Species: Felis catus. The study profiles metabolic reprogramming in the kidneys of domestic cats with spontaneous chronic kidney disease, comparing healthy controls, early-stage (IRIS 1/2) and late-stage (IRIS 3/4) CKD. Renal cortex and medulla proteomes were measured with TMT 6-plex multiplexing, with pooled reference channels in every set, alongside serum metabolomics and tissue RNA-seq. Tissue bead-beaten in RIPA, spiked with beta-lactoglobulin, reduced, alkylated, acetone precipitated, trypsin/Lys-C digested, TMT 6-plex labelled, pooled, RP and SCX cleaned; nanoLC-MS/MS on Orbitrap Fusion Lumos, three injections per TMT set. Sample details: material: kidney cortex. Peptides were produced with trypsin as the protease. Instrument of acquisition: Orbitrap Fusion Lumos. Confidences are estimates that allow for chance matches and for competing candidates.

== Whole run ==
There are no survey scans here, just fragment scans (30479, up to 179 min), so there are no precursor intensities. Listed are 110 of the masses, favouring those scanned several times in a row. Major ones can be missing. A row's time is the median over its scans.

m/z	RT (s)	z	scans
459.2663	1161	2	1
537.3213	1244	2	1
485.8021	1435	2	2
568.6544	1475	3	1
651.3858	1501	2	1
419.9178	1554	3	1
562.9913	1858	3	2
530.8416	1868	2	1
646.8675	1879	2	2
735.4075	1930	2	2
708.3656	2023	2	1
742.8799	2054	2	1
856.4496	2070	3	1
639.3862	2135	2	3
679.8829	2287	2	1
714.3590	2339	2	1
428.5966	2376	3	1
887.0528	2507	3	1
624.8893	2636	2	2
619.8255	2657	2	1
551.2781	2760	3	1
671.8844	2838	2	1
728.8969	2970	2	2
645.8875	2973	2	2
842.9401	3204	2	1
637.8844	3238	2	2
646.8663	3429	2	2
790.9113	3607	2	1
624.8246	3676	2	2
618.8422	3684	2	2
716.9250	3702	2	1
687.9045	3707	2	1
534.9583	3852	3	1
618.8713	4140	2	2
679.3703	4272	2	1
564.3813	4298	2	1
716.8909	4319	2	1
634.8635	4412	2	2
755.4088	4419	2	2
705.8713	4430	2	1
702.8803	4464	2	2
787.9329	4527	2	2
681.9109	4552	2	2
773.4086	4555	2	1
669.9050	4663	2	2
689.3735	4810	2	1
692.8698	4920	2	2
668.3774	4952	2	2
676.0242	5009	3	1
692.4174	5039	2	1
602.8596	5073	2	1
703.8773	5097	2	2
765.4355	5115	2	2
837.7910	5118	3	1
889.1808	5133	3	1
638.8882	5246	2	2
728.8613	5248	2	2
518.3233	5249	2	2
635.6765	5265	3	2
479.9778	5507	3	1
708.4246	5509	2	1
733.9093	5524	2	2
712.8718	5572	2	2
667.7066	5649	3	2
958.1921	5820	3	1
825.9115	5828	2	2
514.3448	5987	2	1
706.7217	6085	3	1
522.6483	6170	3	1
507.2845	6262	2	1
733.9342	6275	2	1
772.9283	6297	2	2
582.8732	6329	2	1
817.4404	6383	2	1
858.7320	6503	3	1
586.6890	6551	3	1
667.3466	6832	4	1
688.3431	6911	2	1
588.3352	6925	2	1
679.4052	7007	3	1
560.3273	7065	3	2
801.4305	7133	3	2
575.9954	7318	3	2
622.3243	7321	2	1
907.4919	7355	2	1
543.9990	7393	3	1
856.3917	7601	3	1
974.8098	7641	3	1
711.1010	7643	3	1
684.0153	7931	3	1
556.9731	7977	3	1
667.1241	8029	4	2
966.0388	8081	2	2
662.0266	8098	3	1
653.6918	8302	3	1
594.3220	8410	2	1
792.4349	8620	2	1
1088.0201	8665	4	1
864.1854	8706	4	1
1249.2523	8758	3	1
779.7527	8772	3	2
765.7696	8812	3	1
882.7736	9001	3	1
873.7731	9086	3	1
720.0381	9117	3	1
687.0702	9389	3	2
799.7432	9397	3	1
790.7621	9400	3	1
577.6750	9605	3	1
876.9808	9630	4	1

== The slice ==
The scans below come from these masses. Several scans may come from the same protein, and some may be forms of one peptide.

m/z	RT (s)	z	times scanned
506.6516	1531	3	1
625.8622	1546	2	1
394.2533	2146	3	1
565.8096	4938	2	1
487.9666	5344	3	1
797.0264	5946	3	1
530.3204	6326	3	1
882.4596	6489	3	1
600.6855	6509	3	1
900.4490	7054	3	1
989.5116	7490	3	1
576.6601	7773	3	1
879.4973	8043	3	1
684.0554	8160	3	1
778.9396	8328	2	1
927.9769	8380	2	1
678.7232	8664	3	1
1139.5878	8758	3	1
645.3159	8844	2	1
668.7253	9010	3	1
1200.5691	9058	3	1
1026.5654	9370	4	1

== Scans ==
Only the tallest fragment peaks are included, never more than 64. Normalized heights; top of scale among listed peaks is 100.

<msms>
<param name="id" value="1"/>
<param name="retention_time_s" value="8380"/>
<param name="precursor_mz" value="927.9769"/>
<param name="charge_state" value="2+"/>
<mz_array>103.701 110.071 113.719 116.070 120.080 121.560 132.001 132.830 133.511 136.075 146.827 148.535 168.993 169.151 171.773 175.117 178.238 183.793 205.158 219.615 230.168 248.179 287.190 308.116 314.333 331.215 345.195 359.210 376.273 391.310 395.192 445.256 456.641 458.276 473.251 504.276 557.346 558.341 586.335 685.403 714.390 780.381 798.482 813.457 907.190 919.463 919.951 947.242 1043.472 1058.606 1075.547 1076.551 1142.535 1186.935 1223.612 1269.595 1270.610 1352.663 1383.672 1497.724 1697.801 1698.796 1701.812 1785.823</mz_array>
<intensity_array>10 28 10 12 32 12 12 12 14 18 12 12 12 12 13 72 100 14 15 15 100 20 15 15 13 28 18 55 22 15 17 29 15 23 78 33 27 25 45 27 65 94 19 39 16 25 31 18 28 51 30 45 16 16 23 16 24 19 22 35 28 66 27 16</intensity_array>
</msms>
What it could be:
1) [+229.1629]-ENIQVFDFELSER (0.99)
Source protein: NADP-dependent oxidoreductase domain-containing protein (A0ABI7XRY6)
Interpreted peaks:
120.080	Imm-F
175.117	y1+
230.168	whole tag
331.215	a1+
359.210	b1+
445.256	a2+
473.251	b2+
504.276	y4+
558.341	a3+
586.335	b3+
714.390	b4+
780.381	y6+
813.457	b5+
919.463	precursor-NH3++
1075.547	b7+
1269.595	y10+

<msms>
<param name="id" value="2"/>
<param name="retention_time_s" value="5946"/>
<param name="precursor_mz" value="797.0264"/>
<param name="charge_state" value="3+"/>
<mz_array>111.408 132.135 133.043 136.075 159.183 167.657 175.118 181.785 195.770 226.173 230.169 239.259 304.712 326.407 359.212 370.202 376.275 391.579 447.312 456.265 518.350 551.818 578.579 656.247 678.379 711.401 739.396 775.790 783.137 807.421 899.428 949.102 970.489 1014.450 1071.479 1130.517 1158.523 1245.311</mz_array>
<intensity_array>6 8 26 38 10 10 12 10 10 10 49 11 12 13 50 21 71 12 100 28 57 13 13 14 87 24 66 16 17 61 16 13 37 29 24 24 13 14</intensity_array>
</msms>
What it could be:
1) [+229.1629]-EPPWC[+57.0215]DGSTC[+57.0215]YEC[+57.0215]AAK[+229.1629] (0.99)
Source protein: Ankyrin repeat and FYVE domain containing 1 (ANKFY1, A0ABI7XGR6)
Interpreted peaks:
133.043	Imm-C(cam)
136.075	Imm-Y
230.169	whole tag
359.212	b1+
376.275	y1+
447.312	y2+
456.265	b2+
518.350	y3+
656.247	int. PPWC[+57.0215]D
678.379	y4+
711.401	a4+
739.396	b4+
807.421	y5+
899.428	b5+
970.489	y6+
1014.450	b6+
1071.479	b7+
1130.517	y7+

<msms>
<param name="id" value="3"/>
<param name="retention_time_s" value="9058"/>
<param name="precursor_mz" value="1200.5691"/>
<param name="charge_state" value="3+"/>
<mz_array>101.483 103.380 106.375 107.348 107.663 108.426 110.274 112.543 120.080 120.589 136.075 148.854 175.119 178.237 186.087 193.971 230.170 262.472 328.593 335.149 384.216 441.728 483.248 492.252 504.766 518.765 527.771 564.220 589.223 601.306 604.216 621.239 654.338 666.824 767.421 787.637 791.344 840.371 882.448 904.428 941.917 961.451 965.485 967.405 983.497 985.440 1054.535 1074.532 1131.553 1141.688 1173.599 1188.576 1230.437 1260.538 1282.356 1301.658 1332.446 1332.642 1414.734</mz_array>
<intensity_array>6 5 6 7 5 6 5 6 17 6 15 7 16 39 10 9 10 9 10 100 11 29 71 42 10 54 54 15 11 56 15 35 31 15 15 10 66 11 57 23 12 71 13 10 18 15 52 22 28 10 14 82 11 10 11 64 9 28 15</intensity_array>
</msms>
What it could be:
1) [+229.1629]-GHTELDTAFMYSDGQSESILGGLGLGLGGGDC[+57.0215]R (0.99)
Source protein: NADP-dependent oxidoreductase domain-containing protein (A0ABI7ZPU9)
Interpreted peaks:
120.080	Imm-F
136.075	Imm-Y
175.119	y1+
186.087	int. GQ
230.170	whole tag
335.149	y2+
384.216	b5++
441.728	b6++
483.248	b7-H2O++
492.252	b7++
518.765	b8-H2O++
527.771	b8++
564.220	y5+
601.306	b9++
604.216	y6-NH3+
621.239	y6+
654.338	b4+
666.824	b10++
767.421	b5+
791.344	y8+
882.448	b6+
904.428	y9+
941.917	b15++
961.451	y10+
965.485	b7-H2O+
983.497	b7+
985.440	b16++
1054.535	b8+
1074.532	y11+
1131.553	y12+
1188.576	y13+
1301.658	y14+
1332.642	b10+
1414.734	y15+

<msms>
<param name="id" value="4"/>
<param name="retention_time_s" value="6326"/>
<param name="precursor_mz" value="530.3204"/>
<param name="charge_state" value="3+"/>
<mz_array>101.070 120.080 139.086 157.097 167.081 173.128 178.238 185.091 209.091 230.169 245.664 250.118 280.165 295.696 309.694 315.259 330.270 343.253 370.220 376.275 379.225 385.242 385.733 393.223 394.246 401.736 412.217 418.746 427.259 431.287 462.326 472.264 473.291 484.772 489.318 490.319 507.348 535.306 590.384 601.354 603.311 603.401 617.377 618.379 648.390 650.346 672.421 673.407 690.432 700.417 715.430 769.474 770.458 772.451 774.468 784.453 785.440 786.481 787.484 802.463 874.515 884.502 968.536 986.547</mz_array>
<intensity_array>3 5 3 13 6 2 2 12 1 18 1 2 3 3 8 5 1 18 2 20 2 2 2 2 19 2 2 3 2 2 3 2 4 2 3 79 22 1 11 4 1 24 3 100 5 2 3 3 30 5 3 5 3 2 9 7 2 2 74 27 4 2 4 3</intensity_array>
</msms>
What it could be:
1) [+229.1629]-LFQPSPSLNK[+229.1629] (0.99)
Source protein: 3-hydroxyacyl-CoA dehydrogenase (HADH, A0ABI7YC58)
Interpreted peaks:
101.070	Imm-Q
120.080	Imm-F
157.097	int. PS-CO
167.081	int. PS-H2O
185.091	int. PS
230.169	whole tag
245.664	y2++
315.259	a1+
343.253	b1+
376.275	y1+
385.242	y5-H2O++
385.733	y5-NH3++
394.246	y5++
412.217	int. PSLN
462.326	a2+
473.291	y2-NH3+
490.319	b2+
590.384	a3+
601.354	b3-NH3+
603.401	y3+
618.379	b3+
672.421	y4-H2O+
673.407	y4-NH3+
690.432	y4+
715.430	b4+
769.474	y5-H2O+
770.458	y5-NH3+
774.468	a5+
784.453	b5-H2O+
785.440	b5-NH3+
787.484	y5+
802.463	b5+
874.515	y6+
968.536	b7-H2O+
986.547	b7+

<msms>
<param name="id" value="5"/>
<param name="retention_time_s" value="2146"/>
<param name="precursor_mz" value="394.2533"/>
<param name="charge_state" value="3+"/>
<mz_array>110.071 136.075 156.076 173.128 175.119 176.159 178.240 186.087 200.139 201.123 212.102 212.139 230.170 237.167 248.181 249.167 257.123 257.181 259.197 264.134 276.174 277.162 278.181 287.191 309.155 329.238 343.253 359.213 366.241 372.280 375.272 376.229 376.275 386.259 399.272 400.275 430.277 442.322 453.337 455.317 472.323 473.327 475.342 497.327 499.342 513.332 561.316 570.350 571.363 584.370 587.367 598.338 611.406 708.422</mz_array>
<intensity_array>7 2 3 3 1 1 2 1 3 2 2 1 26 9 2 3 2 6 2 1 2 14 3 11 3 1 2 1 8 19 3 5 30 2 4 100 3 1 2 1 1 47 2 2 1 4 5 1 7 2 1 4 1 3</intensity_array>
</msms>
What it could be:
1) [+229.1629]-GLPPNPK[+229.1629] (0.99)
Source protein: NADH dehydrogenase [ubiquinone] flavoprotein 3, mitochondrial (NDUFV3, A0ABI7ZLT0)
Interpreted peaks:
212.102	int. PN
230.170	whole tag
237.167	y2++
259.197	a1+
287.191	b1+
309.155	int. PPN
372.280	a2+
376.275	y1+
400.275	b2+
455.317	y2-H2O+
473.327	y2+
497.327	b3+
587.367	y3+
708.422	b5+

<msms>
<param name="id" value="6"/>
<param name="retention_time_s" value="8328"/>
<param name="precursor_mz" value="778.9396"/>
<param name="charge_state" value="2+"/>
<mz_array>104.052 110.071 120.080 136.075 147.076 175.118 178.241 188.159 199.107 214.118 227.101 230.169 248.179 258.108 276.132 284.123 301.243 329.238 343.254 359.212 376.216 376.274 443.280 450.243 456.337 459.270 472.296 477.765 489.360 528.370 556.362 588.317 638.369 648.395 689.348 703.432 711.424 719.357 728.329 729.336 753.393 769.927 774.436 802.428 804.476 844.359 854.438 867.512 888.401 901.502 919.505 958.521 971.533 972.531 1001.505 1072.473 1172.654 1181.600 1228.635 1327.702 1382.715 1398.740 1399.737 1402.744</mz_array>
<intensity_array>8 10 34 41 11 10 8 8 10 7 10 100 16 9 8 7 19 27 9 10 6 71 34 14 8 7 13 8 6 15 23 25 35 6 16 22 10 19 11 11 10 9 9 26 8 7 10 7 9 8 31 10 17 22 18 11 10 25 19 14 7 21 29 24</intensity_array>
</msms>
What it could be:
1) [+229.1629]-VNLFTDFDK[+229.1629] (0.99)
Source protein: Eukaryotic translation initiation factor 3 subunit B (EIF3B, A0ABI7W587)
Interpreted peaks:
120.080	Imm-F
230.169	whole tag
301.243	a1+
329.238	b1+
376.274	y1+
443.280	b2+
528.370	a3+
556.362	b3+
638.369	y3+
703.432	b4+
753.393	y4+
769.927	precursor-H2O++
804.476	b5+
854.438	y5+
901.502	b6-H2O+
919.505	b6+
1001.505	y6+
1181.600	b8+
1228.635	y8+

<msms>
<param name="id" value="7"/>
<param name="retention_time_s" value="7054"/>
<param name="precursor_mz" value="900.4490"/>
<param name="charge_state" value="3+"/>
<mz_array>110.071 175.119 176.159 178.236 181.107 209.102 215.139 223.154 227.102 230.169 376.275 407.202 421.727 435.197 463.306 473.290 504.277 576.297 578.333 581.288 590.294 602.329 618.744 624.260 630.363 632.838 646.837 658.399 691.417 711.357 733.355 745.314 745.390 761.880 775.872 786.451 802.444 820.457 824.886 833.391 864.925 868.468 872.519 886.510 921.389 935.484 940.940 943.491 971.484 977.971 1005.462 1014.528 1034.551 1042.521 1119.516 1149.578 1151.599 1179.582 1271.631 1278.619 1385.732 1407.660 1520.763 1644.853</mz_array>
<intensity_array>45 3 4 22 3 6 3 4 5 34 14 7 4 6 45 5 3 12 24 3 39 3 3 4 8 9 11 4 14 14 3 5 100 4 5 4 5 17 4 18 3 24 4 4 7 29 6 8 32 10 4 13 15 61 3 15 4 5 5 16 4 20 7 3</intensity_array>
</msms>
What it could be:
1) [+42.0106]-TEK[+229.1629]DPEAHLEEDVDELDSK[+229.1629] (0.99)
Source protein: Rho GDP dissociation inhibitor beta (ARHGDIB, A0ABI7ZW65)
Interpreted peaks:
110.071	Imm-H
181.107	int. AH-CO
209.102	int. AH
223.154	y2-H2O++
227.102	int. PE
230.169	whole tag
376.275	y1+
421.727	b5++
435.197	int. PEAH
463.306	y2+
473.290	int. K[+229.1629]D
578.333	y3+
581.288	b8-H2O++
590.294	b8++
602.329	int. EK[+229.1629]D
630.363	b3+
646.837	b9++
691.417	y4+
711.357	b10++
745.390	b4+
775.872	b11++
802.444	y5-H2O+
820.457	y5+
833.391	b12++
864.925	y13++
935.484	y6+
943.491	a6+
971.484	b6+
977.971	y15++
1014.528	a7+
1034.551	y7+
1042.521	b7+
1149.578	y8+
1179.582	b8+
1278.619	y9+
1407.660	y10+

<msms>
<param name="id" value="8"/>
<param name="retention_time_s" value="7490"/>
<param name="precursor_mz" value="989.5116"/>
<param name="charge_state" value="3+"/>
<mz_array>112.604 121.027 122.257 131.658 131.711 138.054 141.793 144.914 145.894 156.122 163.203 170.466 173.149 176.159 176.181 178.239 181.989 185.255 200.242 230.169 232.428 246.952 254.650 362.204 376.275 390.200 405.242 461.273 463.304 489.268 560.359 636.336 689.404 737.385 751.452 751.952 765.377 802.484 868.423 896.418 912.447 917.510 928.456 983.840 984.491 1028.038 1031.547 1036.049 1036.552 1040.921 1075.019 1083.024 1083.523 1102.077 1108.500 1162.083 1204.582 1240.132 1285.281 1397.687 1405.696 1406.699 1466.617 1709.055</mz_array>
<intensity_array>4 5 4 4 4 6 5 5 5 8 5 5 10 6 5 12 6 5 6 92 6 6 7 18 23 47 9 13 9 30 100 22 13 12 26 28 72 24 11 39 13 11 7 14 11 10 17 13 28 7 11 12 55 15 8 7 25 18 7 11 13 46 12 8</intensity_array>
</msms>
What it could be:
1) [+229.1629]-C[+57.0215]VFEMPNENDK[+229.1629]LNDLEPSK[+229.1629] (0.99)
Source protein: Vesicle-associated membrane protein-associated protein A (VAPA, A0ABI7WAU4)
Interpreted peaks:
230.169	whole tag
362.204	a1+
376.275	y1+
390.200	b1+
461.273	a2+
463.304	y2+
489.268	b2+
560.359	y3+
636.336	b3+
689.404	y4+
737.385	a4+
751.452	y9++
751.952	y9++ isotope
765.377	b4+
802.484	y5+
868.423	a5+
896.418	b5+
917.510	y6+
983.840	precursor-NH3+++
1031.547	y7+
1036.049	y14++
1036.552	y14++ isotope
1083.024	b14++

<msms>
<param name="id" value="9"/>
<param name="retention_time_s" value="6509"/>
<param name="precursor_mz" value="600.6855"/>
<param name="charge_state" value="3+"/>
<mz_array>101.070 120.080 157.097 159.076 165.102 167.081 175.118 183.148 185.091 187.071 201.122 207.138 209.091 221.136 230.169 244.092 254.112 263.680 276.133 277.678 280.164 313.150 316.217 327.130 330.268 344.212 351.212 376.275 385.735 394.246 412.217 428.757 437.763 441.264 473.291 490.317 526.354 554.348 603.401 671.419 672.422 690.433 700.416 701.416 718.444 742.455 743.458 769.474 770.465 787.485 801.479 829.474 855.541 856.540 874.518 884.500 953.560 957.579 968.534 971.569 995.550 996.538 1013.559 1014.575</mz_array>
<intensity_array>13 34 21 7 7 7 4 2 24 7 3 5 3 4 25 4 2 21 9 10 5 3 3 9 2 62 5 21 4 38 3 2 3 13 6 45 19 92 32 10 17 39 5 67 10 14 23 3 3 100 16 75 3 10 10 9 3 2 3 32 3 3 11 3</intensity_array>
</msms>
Against scan 4, the neutral mass is about 211.10 Da heavier. The peaks in common include that scan's y1+, y3+, y4+, y5+, y5++ and y6+. Moved by the same mass: that scan's b1+ to 554.348 (b3+ here), b2+ to 701.416 (b4+ here), b3+ to 829.474 (b5+ here), b5+ to 1013.559 (b7+ here).
What it could be:
1) [+229.1629]-NPLFQPSPSLNK[+229.1629] (0.99)
Source protein: 3-hydroxyacyl-CoA dehydrogenase (HADH, A0ABI7YC58)
Interpreted peaks:
101.070	Imm-Q
120.080	Imm-F
157.097	int. PS-CO
167.081	int. PS-H2O
185.091	int. PS
201.122	int. SL
230.169	whole tag
276.133	int. FQ
313.150	int. QPS
316.217	a1+
344.212	b1+
376.275	y1+
385.735	y5-NH3++
394.246	y5++
412.217	int. PSLN
428.757	y6-H2O++
437.763	y6++
441.264	b2+
473.291	y2-NH3+
490.317	y2+
526.354	a3+
554.348	b3+
603.401	y3+
672.422	y4-H2O+
690.433	y4+
701.416	b4+
769.474	y5-H2O+
770.465	y5-NH3+
787.485	y5+
801.479	a5+
829.474	b5+
874.518	y6+
953.560	y7-H2O+
971.569	y7+
995.550	b7-H2O+
996.538	b7-NH3+
1013.559	b7+

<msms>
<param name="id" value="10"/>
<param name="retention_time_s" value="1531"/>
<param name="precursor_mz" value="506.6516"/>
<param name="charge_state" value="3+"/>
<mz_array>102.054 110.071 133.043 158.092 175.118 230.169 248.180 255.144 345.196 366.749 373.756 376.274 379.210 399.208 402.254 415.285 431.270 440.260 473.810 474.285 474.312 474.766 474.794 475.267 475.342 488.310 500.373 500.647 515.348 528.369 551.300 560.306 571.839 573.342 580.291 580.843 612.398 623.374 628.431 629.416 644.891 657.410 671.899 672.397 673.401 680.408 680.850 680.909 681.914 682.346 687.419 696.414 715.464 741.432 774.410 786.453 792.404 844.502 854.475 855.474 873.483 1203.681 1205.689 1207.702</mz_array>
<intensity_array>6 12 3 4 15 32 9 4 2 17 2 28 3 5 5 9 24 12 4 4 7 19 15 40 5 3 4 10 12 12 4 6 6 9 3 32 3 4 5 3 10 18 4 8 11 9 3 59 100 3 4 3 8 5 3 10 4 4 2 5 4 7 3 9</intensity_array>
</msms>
What it could be:
1) [+229.1629]-KGIEESLRK[+229.1629] (0.75)
2) K[+229.1629]GIEESLRK[+229.1629] (0.20)
These differ only in where the modification sits.
Source protein: 3-hydroxyacyl-CoA dehydrogenase (HADH, A0ABI7YC58)
Interpreted peaks (best match):
102.054	Imm-E
230.169	whole tag
366.749	y4++
376.274	y1+
415.285	b2+
431.270	y5++
500.373	a3+
500.647	precursor-H2O+++
515.348	y2-NH3+
528.369	b3+
571.839	b8++
580.843	y8++
628.431	y3-NH3+
629.416	a4+
657.410	b4+
715.464	y4-NH3+
786.453	b5+
844.502	y5-NH3+
855.474	b6-H2O+
873.483	b6+

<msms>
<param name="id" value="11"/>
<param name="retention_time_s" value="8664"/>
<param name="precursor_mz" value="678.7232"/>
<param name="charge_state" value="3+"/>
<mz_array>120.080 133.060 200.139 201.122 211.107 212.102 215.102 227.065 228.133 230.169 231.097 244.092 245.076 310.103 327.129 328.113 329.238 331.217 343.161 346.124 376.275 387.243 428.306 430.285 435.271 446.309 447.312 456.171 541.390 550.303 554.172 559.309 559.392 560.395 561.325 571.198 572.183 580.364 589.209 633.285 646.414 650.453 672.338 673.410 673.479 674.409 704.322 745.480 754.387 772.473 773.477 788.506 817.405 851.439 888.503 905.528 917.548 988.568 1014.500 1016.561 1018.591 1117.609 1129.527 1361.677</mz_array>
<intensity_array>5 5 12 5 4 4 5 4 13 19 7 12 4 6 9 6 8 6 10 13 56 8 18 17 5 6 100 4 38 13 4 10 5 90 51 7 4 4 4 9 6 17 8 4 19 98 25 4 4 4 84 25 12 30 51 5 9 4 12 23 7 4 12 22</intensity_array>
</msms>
What it could be:
1) [+229.1629]-TVMLVDQTEDILAK[+229.1629] (0.99)
Source protein: 3-hydroxyacyl-CoA dehydrogenase (HADH, A0ABI7YC58)
Interpreted peaks:
215.102	int. VD
227.065	int. ED-H2O
230.169	whole tag
231.097	int. TE
244.092	int. DQ
245.076	int. ED
328.113	int. TED-H2O
331.217	b1+
343.161	int. VDQ
346.124	int. TED
376.275	y1+
430.285	b2+
447.312	y2+
560.395	y3+
561.325	b3+
646.414	a4+
673.479	y4+
674.409	b4+
745.480	a5+
773.477	b5+
788.506	y5+
888.503	b6+
917.548	y6+
988.568	a7+
1016.561	b7+
1018.591	y7+
1117.609	b8+
1361.677	b10+

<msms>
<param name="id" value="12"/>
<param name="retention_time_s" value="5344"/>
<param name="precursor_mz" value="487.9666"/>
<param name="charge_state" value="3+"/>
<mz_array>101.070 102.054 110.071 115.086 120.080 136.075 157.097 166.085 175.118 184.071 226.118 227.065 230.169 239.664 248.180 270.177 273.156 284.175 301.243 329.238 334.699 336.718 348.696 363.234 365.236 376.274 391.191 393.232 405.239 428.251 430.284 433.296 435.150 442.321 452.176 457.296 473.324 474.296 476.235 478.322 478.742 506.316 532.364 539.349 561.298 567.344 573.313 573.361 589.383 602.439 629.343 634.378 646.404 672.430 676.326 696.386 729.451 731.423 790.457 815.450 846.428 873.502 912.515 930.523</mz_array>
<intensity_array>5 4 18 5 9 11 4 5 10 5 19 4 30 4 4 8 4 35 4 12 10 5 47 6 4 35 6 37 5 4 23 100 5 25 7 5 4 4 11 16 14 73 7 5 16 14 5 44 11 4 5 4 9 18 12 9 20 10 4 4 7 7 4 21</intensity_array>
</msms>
What it could be:
1) [+229.1629]-VIMVGSGGVGK[+229.1629] (0.99)
Source protein: Small monomeric GTPase (RALA, A0ABI7XH31)
Interpreted peaks:
230.169	whole tag
301.243	a1+
329.238	b1+
376.274	y1+
433.296	y2+
442.321	b2+
532.364	y3+
573.361	b3+
589.383	y4+
646.404	y5+
672.430	b4+
729.451	b5+
790.457	y7+
873.502	b7+
912.515	b8-H2O+
930.523	b8+

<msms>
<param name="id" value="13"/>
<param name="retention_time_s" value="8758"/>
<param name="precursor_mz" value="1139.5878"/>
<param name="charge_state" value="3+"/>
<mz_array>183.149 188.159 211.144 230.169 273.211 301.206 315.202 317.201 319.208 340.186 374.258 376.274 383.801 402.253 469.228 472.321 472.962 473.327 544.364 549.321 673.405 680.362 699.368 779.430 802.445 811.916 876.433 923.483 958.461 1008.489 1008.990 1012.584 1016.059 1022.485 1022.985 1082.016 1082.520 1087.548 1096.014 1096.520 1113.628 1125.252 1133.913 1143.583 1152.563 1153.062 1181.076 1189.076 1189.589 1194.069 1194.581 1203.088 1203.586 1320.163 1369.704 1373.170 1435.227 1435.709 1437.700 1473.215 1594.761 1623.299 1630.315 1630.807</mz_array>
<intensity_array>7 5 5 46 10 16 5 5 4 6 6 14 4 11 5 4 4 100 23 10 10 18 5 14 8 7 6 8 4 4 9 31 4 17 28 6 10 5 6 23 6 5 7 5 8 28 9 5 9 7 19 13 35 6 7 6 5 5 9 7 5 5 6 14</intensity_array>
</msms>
What it could be:
1) [+229.1629]-ATFMVGSYGPRPEEYEFLTPIEEAPK[+229.1629] (0.99)
Source protein: Rho GDP dissociation inhibitor beta (ARHGDIB, A0ABI7ZW65)
Interpreted peaks:
183.149	int. PI-CO
211.144	int. PI
230.169	whole tag
273.211	a1+
301.206	b1+
340.186	int. PIE
374.258	a2+
376.274	y1+
402.253	b2+
469.228	int. PIEE
473.327	y2+
544.364	y3+
549.321	b3+
673.405	y4+
680.362	b4+
779.430	b5+
802.445	y5+
811.916	b13++
876.433	b14++
923.483	b7+
1012.584	y7+
1022.485	b16++
1022.985	b16++ isotope
1096.014	b17++
1113.628	y8+
1133.913	precursor-NH3+++
1152.563	b18++
1194.069	b19-H2O++
1194.581	b19-NH3++
1203.088	b19++
1203.586	b19++ isotope

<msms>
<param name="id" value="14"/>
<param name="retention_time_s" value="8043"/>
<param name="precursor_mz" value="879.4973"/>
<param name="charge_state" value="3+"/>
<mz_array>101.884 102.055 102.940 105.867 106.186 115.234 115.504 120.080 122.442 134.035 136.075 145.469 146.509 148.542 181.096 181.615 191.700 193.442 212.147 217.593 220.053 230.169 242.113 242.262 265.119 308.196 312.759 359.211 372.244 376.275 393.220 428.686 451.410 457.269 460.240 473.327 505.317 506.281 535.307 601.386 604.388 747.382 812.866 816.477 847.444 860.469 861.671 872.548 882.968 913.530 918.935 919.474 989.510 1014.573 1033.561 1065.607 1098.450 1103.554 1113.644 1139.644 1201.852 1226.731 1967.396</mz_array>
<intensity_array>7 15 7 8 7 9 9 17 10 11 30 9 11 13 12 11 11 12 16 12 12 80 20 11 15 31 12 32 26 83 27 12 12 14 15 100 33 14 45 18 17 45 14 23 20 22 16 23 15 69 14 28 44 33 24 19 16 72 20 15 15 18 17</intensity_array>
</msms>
What it could be:
1) [+229.1629]-AAYPDLENPPLIVTPSQQPK[+229.1629] (0.99)
Source protein: Arginine--tRNA ligase, cytoplasmic (WWC1, A0ABI7YVE8)
Interpreted peaks:
102.055	Imm-E
136.075	Imm-Y
230.169	whole tag
308.196	int. PPL
372.244	b2+
376.275	y1+
457.269	y6++
473.327	y2+
535.307	b3+
601.386	y3+
747.382	b5+
816.477	y5+
860.469	b6+
913.530	y6+
989.510	b7+
1014.573	y7+
1103.554	b8+
1113.644	y8+
1226.731	y9+

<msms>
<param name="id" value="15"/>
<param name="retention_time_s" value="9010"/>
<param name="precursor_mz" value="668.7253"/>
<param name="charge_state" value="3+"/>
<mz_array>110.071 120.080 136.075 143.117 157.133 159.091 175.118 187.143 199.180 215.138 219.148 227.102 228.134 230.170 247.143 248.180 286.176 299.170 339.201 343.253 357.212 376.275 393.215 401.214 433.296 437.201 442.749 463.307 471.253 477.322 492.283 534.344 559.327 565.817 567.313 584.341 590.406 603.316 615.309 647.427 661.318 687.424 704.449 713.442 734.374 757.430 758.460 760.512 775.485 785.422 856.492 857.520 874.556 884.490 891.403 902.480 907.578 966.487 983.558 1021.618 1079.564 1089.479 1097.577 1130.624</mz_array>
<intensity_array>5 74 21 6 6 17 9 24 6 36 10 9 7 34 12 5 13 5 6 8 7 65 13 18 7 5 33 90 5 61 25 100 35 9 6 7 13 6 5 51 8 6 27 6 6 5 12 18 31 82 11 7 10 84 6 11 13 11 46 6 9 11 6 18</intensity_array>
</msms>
What it could be:
1) [+229.1629]-ITDPEVVFVANLTK[+229.1629] (0.90)
Source protein: Vacuolar protein sorting 13 homolog C (VPS13C, A0ABI7ZRU8)
Interpreted peaks:
120.080	Imm-F
187.143	int. LT-CO
215.138	int. LT
219.148	int. VF-CO
227.102	int. PE
228.134	int. NL
230.170	whole tag
247.143	int. VF
299.170	int. ANL
343.253	b1+
376.275	y1+
477.322	y2+
559.327	b3+
590.406	y3+
687.424	y4-NH3+
704.449	y4+
757.430	a5+
758.460	y5-NH3+
775.485	y5+
785.422	b5+
856.492	a6+
857.520	y6-NH3+
874.556	y6+
884.490	b6+
983.558	b7+
1021.618	y7+
1130.624	b8+

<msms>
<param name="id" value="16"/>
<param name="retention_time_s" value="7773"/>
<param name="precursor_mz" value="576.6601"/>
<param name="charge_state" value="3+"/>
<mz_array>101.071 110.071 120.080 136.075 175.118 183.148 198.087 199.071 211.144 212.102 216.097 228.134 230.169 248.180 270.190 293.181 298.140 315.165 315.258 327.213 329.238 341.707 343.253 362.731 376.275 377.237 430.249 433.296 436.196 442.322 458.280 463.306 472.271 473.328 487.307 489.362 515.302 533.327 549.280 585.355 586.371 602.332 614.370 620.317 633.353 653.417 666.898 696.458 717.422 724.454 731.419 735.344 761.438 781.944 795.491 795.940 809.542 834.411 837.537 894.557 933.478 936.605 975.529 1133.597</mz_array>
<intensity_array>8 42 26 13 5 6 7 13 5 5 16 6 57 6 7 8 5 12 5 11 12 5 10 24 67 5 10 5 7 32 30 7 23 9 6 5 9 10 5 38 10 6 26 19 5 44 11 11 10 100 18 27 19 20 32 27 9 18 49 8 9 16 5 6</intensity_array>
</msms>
What it could be:
1) [+229.1629]-NQLPLVVDAIC[+57.0215]TR (0.99)
Source protein: Ankyrin repeat and FYVE domain containing 1 (ANKFY1, A0ABI7XGR6)
Interpreted peaks:
101.071	Imm-Q
175.118	y1+
230.169	whole tag
436.196	y3+
472.271	b2+
549.280	y4+
585.355	b3+
620.317	y5+
735.344	y6+
795.491	b5+
834.411	y7+
894.557	b6+
933.478	y8+

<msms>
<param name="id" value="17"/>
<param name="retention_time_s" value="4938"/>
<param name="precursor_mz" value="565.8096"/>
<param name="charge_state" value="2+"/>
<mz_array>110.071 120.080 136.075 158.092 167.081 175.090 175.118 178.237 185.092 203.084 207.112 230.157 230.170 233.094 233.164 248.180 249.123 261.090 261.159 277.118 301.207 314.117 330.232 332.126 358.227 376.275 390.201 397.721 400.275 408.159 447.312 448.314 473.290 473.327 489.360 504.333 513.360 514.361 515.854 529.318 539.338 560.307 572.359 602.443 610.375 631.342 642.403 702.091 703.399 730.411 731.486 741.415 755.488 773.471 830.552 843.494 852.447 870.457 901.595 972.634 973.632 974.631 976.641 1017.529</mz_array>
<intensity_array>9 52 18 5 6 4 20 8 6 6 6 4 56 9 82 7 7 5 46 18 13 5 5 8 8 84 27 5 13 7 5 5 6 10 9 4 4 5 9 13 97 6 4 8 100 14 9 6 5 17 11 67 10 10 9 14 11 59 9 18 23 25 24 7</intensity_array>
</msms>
What it could be: none found

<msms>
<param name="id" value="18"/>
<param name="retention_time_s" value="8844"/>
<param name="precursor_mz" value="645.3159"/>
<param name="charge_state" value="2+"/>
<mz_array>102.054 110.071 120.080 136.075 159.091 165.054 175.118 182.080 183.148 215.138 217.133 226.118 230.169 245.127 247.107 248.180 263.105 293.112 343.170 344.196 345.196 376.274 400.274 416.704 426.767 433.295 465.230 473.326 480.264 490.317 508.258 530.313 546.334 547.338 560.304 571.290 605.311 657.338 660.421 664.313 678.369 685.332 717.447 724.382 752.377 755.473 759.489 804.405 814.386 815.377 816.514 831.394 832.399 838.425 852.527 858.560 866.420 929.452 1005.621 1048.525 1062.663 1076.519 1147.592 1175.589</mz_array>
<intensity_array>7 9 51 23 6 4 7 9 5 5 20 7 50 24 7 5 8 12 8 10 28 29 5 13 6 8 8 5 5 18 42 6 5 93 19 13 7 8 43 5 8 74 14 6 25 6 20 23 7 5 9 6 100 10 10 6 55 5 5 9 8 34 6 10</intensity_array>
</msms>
What it could be:
1) [+229.1629]-DYPFNIEY (0.99)
Source protein: NADP-dependent oxidoreductase domain-containing protein (A0ABI7XRY6)
Interpreted peaks:
102.054	Imm-E
120.080	Imm-F
136.075	Imm-Y
182.080	y1+
230.169	whole tag
293.112	y2-H2O+
345.196	b1+
480.264	a2+
508.258	b2+
605.311	b3+
724.382	a4+
752.377	b4+
838.425	a5+
866.420	b5+
Further peaks fit a co-eluting peptide: [+229.1629]-DPENFPFVVLGNK[+229.1629]/3 at m/z 645.36, with y1+ 376.274, y2+ 490.317, y3+ 547.338, b3+ 571.290, y4+ 660.421, b4+ 685.332, y5+ 759.489, b5+ 832.399, y6+ 858.560, b6+ 929.452, y7+ 1005.621, b7+ 1076.519, b8+ 1175.589

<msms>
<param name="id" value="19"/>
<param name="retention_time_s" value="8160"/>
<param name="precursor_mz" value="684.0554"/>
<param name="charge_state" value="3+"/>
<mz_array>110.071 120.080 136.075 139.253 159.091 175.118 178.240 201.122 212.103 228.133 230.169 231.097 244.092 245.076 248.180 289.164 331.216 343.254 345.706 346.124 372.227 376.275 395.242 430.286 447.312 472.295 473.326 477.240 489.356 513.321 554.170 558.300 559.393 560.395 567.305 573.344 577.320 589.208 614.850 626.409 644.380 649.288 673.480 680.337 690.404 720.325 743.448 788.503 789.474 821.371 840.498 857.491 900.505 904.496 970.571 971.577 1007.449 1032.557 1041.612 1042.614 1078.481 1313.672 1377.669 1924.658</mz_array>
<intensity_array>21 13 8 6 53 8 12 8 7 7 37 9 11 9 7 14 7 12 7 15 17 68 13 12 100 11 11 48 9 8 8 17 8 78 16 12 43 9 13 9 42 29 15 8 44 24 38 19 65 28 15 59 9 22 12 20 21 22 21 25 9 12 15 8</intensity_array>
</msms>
Against scan 11, the neutral mass is about 16.00 Da heavier. Shared peaks include scan 11's b1+, b2+, y1+, y2+, y3+, y4+ and y5+. Shifted by that mass: that scan's b3+ to 577.320, b4+ to 690.404, b5+ to 789.474, b6+ to 904.496, b7+ to 1032.557.
What it could be:
1) [+229.1629]-TVM[+15.9949]LVDQTEDILAK[+229.1629] (0.99)
Source protein: 3-hydroxyacyl-CoA dehydrogenase (HADH, A0ABI7YC58)
Interpreted peaks:
230.169	whole tag
331.216	b1+
346.124	int. TED
376.275	y1+
430.286	b2+
447.312	y2+
513.321	b3-CH4SO+
560.395	y3+
577.320	b3+
626.409	b4-CH4SO+
673.480	y4+
690.404	b4+
788.503	y5+
789.474	b5+
840.498	b6-CH4SO+
904.496	b6+
1032.557	b7+
1313.672	b10-CH4SO+
1377.669	b10+

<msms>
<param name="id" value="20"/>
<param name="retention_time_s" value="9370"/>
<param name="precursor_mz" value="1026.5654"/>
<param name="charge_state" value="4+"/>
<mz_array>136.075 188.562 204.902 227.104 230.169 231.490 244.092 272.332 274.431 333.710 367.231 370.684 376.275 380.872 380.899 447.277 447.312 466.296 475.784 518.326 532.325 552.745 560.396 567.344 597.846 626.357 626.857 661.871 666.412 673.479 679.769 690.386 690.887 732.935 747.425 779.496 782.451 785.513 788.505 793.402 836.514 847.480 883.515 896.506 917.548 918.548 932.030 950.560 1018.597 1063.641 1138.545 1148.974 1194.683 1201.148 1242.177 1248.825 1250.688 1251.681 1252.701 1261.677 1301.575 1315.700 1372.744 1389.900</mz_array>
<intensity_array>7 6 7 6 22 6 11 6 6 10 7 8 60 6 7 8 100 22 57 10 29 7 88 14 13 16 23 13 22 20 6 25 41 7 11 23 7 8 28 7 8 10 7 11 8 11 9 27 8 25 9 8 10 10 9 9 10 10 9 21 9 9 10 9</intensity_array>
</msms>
Compared with scan 11, this peptide measures about 2069.08 Da heavier. Recurring here: that scan's y1+, y2+, y3+, y4+, y5+, y6+ and y7+.
What it could be:
1) [+229.1629]-HVTVIGGGLMGAGIAQVAAATGHTVMLVDQTEDILAK[+229.1629] (0.99)
Source protein: 3-hydroxyacyl-CoA dehydrogenase (HADH, A0ABI7YC58)
Interpreted peaks:
230.169	whole tag
244.092	int. DQ
333.710	b4++
367.231	b1+
376.275	y1+
447.277	b7++
447.312	y2+
466.296	b2+
475.784	b8++
532.325	b9++
560.396	y3+
567.344	b3+
597.846	b10++
626.357	b11++
626.857	b11++ isotope
661.871	b12++
666.412	b4+
673.479	y4+
690.386	b13++
690.887	b13++ isotope
779.496	b5+
782.451	b15++
788.505	y5+
836.514	b6+
917.548	y6+
950.560	b8+
1018.597	y7+
1063.641	b9+
1194.683	b10+
1261.677	y9+
1315.700	b26++

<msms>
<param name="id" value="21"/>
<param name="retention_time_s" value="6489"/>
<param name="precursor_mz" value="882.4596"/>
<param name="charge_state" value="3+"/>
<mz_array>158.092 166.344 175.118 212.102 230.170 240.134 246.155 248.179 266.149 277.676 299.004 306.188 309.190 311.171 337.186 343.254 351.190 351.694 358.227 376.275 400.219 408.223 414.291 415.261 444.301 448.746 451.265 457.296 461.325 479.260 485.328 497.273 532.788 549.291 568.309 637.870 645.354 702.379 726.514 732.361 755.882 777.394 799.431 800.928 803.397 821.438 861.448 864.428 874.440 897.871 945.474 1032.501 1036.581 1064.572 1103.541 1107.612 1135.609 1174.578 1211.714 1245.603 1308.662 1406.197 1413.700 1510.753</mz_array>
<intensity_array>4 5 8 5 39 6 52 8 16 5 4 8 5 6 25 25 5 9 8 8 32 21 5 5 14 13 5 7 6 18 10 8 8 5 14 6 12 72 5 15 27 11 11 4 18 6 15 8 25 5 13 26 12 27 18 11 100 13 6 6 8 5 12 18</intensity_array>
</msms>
What it could be:
1) [+229.1629]-LAAC[+57.0215]GPPPAAPPAAAASAAASGVAGDAR (0.99)
Source protein: Insulin-like growth factor-binding protein 2 (FRZB, A0ABI7YWH2)
Interpreted peaks:
158.092	y1-NH3+
175.118	y1+
230.170	whole tag
240.134	int. PAA
246.155	y2+
266.149	int. PPA
311.171	int. PAAA
337.186	int. PPAA
343.254	b1+
408.223	int. PPAAA
414.291	b2+
479.260	int. PPAAAA
485.328	b3+
645.354	b4+
702.379	b5+
732.361	y8+
755.882	y18++
799.431	b6+
803.397	y9+
874.440	y10+
945.474	y11+
1032.501	y12+
1036.581	a9+
1064.572	b9+
1103.541	y13+
1107.612	a10+
1135.609	b10+
1174.578	y14+
1245.603	y15+
1413.700	y17+
1510.753	y18+

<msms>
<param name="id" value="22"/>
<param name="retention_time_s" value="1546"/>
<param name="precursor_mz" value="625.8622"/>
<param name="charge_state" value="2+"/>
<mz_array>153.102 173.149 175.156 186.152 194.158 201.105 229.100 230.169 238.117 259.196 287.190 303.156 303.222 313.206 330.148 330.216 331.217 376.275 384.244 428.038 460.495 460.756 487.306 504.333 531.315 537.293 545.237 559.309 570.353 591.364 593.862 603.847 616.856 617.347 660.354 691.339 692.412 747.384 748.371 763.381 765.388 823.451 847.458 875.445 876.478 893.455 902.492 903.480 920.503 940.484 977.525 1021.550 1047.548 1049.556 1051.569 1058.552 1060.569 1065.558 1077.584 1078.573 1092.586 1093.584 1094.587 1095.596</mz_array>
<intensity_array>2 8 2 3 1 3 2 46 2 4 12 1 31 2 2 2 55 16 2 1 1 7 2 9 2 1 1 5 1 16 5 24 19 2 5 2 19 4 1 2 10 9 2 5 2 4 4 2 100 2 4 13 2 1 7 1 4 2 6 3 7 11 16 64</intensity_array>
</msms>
What it could be:
1) [+229.1629]-TPMTSQK[+229.1629] (0.99)
Source protein: 3-hydroxyacyl-CoA dehydrogenase (HADH, A0ABI7YC58)
Interpreted peaks:
201.105	int. PM-CO
229.100	int. PM
230.169	whole tag
303.222	a1+
330.148	int. PMT
331.217	b1+
376.275	y1+
460.756	y6++
487.306	y2-NH3+
504.333	y2+
531.315	a3+
545.237	int. PMTSQ
559.309	b3+
591.364	y3+
616.856	precursor-H2O++
617.347	precursor-NH3++
660.354	b4+
692.412	y4+
747.384	b5+
823.451	y5+
875.445	b6+
902.492	y6-H2O+
903.480	y6-NH3+
920.503	y6+

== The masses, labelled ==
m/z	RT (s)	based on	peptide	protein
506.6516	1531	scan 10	[+229.1629]-KGIEESLRK[+229.1629] (site uncertain)	HADH
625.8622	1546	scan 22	[+229.1629]-TPMTSQK[+229.1629]	HADH
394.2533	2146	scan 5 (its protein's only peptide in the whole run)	[+229.1629]-GLPPNPK[+229.1629]	NDUFV3 (rests on one peptide)
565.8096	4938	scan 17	no label	-
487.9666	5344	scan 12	[+229.1629]-VIMVGSGGVGK[+229.1629]	RALA
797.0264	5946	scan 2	[+229.1629]-EPPWC[+57.0215]DGSTC[+57.0215]YEC[+57.0215]AAK[+229.1629]	ANKFY1
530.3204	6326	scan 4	[+229.1629]-LFQPSPSLNK[+229.1629]	HADH
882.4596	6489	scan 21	[+229.1629]-LAAC[+57.0215]GPPPAAPPAAAASAAASGVAGDAR	FRZB
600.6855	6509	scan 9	[+229.1629]-NPLFQPSPSLNK[+229.1629]	HADH
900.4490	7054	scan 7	[+42.0106]-TEK[+229.1629]DPEAHLEEDVDELDSK[+229.1629]	ARHGDIB
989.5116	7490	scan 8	[+229.1629]-C[+57.0215]VFEMPNENDK[+229.1629]LNDLEPSK[+229.1629]	VAPA
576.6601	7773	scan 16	[+229.1629]-NQLPLVVDAIC[+57.0215]TR	ANKFY1
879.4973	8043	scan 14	[+229.1629]-AAYPDLENPPLIVTPSQQPK[+229.1629]	WWC1
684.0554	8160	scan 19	[+229.1629]-TVM[+15.9949]LVDQTEDILAK[+229.1629]	HADH
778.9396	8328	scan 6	[+229.1629]-VNLFTDFDK[+229.1629]	EIF3B
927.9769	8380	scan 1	[+229.1629]-ENIQVFDFELSER	NADP-dependent oxidoreductase domain-containing protein (A0ABI7XRY6)
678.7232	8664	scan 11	[+229.1629]-TVMLVDQTEDILAK[+229.1629]	HADH
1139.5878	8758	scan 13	[+229.1629]-ATFMVGSYGPRPEEYEFLTPIEEAPK[+229.1629]	ARHGDIB
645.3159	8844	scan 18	[+229.1629]-DYPFNIEY	NADP-dependent oxidoreductase domain-containing protein (A0ABI7XRY6)
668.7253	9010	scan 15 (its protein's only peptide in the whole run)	[+229.1629]-ITDPEVVFVANLTK[+229.1629]	VPS13C (rests on one peptide)
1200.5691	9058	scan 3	[+229.1629]-GHTELDTAFMYSDGQSESILGGLGLGLGGGDC[+57.0215]R	NADP-dependent oxidoreductase domain-containing protein (A0ABI7ZPU9)
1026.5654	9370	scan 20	[+229.1629]-HVTVIGGGLMGAGIAQVAAATGHTVMLVDQTEDILAK[+229.1629]	HADH

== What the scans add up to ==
- Scans 1 and 18: 2 peptides of NADP-dependent oxidoreductase domain-containing protein (A0ABI7XRY6). These scans cover residues 572-584 and 609-616 of its 616 residues.
- Scans 2 and 16: 2 peptides of Ankyrin repeat and FYVE domain containing 1 (ANKFY1, A0ABI7XGR6). These scans cover residues 678-690 and 1114-1129 of its 1182 residues.
- Scans 4, 9, 10, 11, 19, 20 and 22: 6 peptides of 3-hydroxyacyl-CoA dehydrogenase (HADH, A0ABI7YC58). These scans cover residues 29-65, 68-76, 186-192 and 284-295 of its 314 residues.
- Scans 7 and 13: 2 peptides of Rho GDP dissociation inhibitor beta (ARHGDIB, A0ABI7ZW65). These scans cover residues 41-59 and 177-202 of its 239 residues.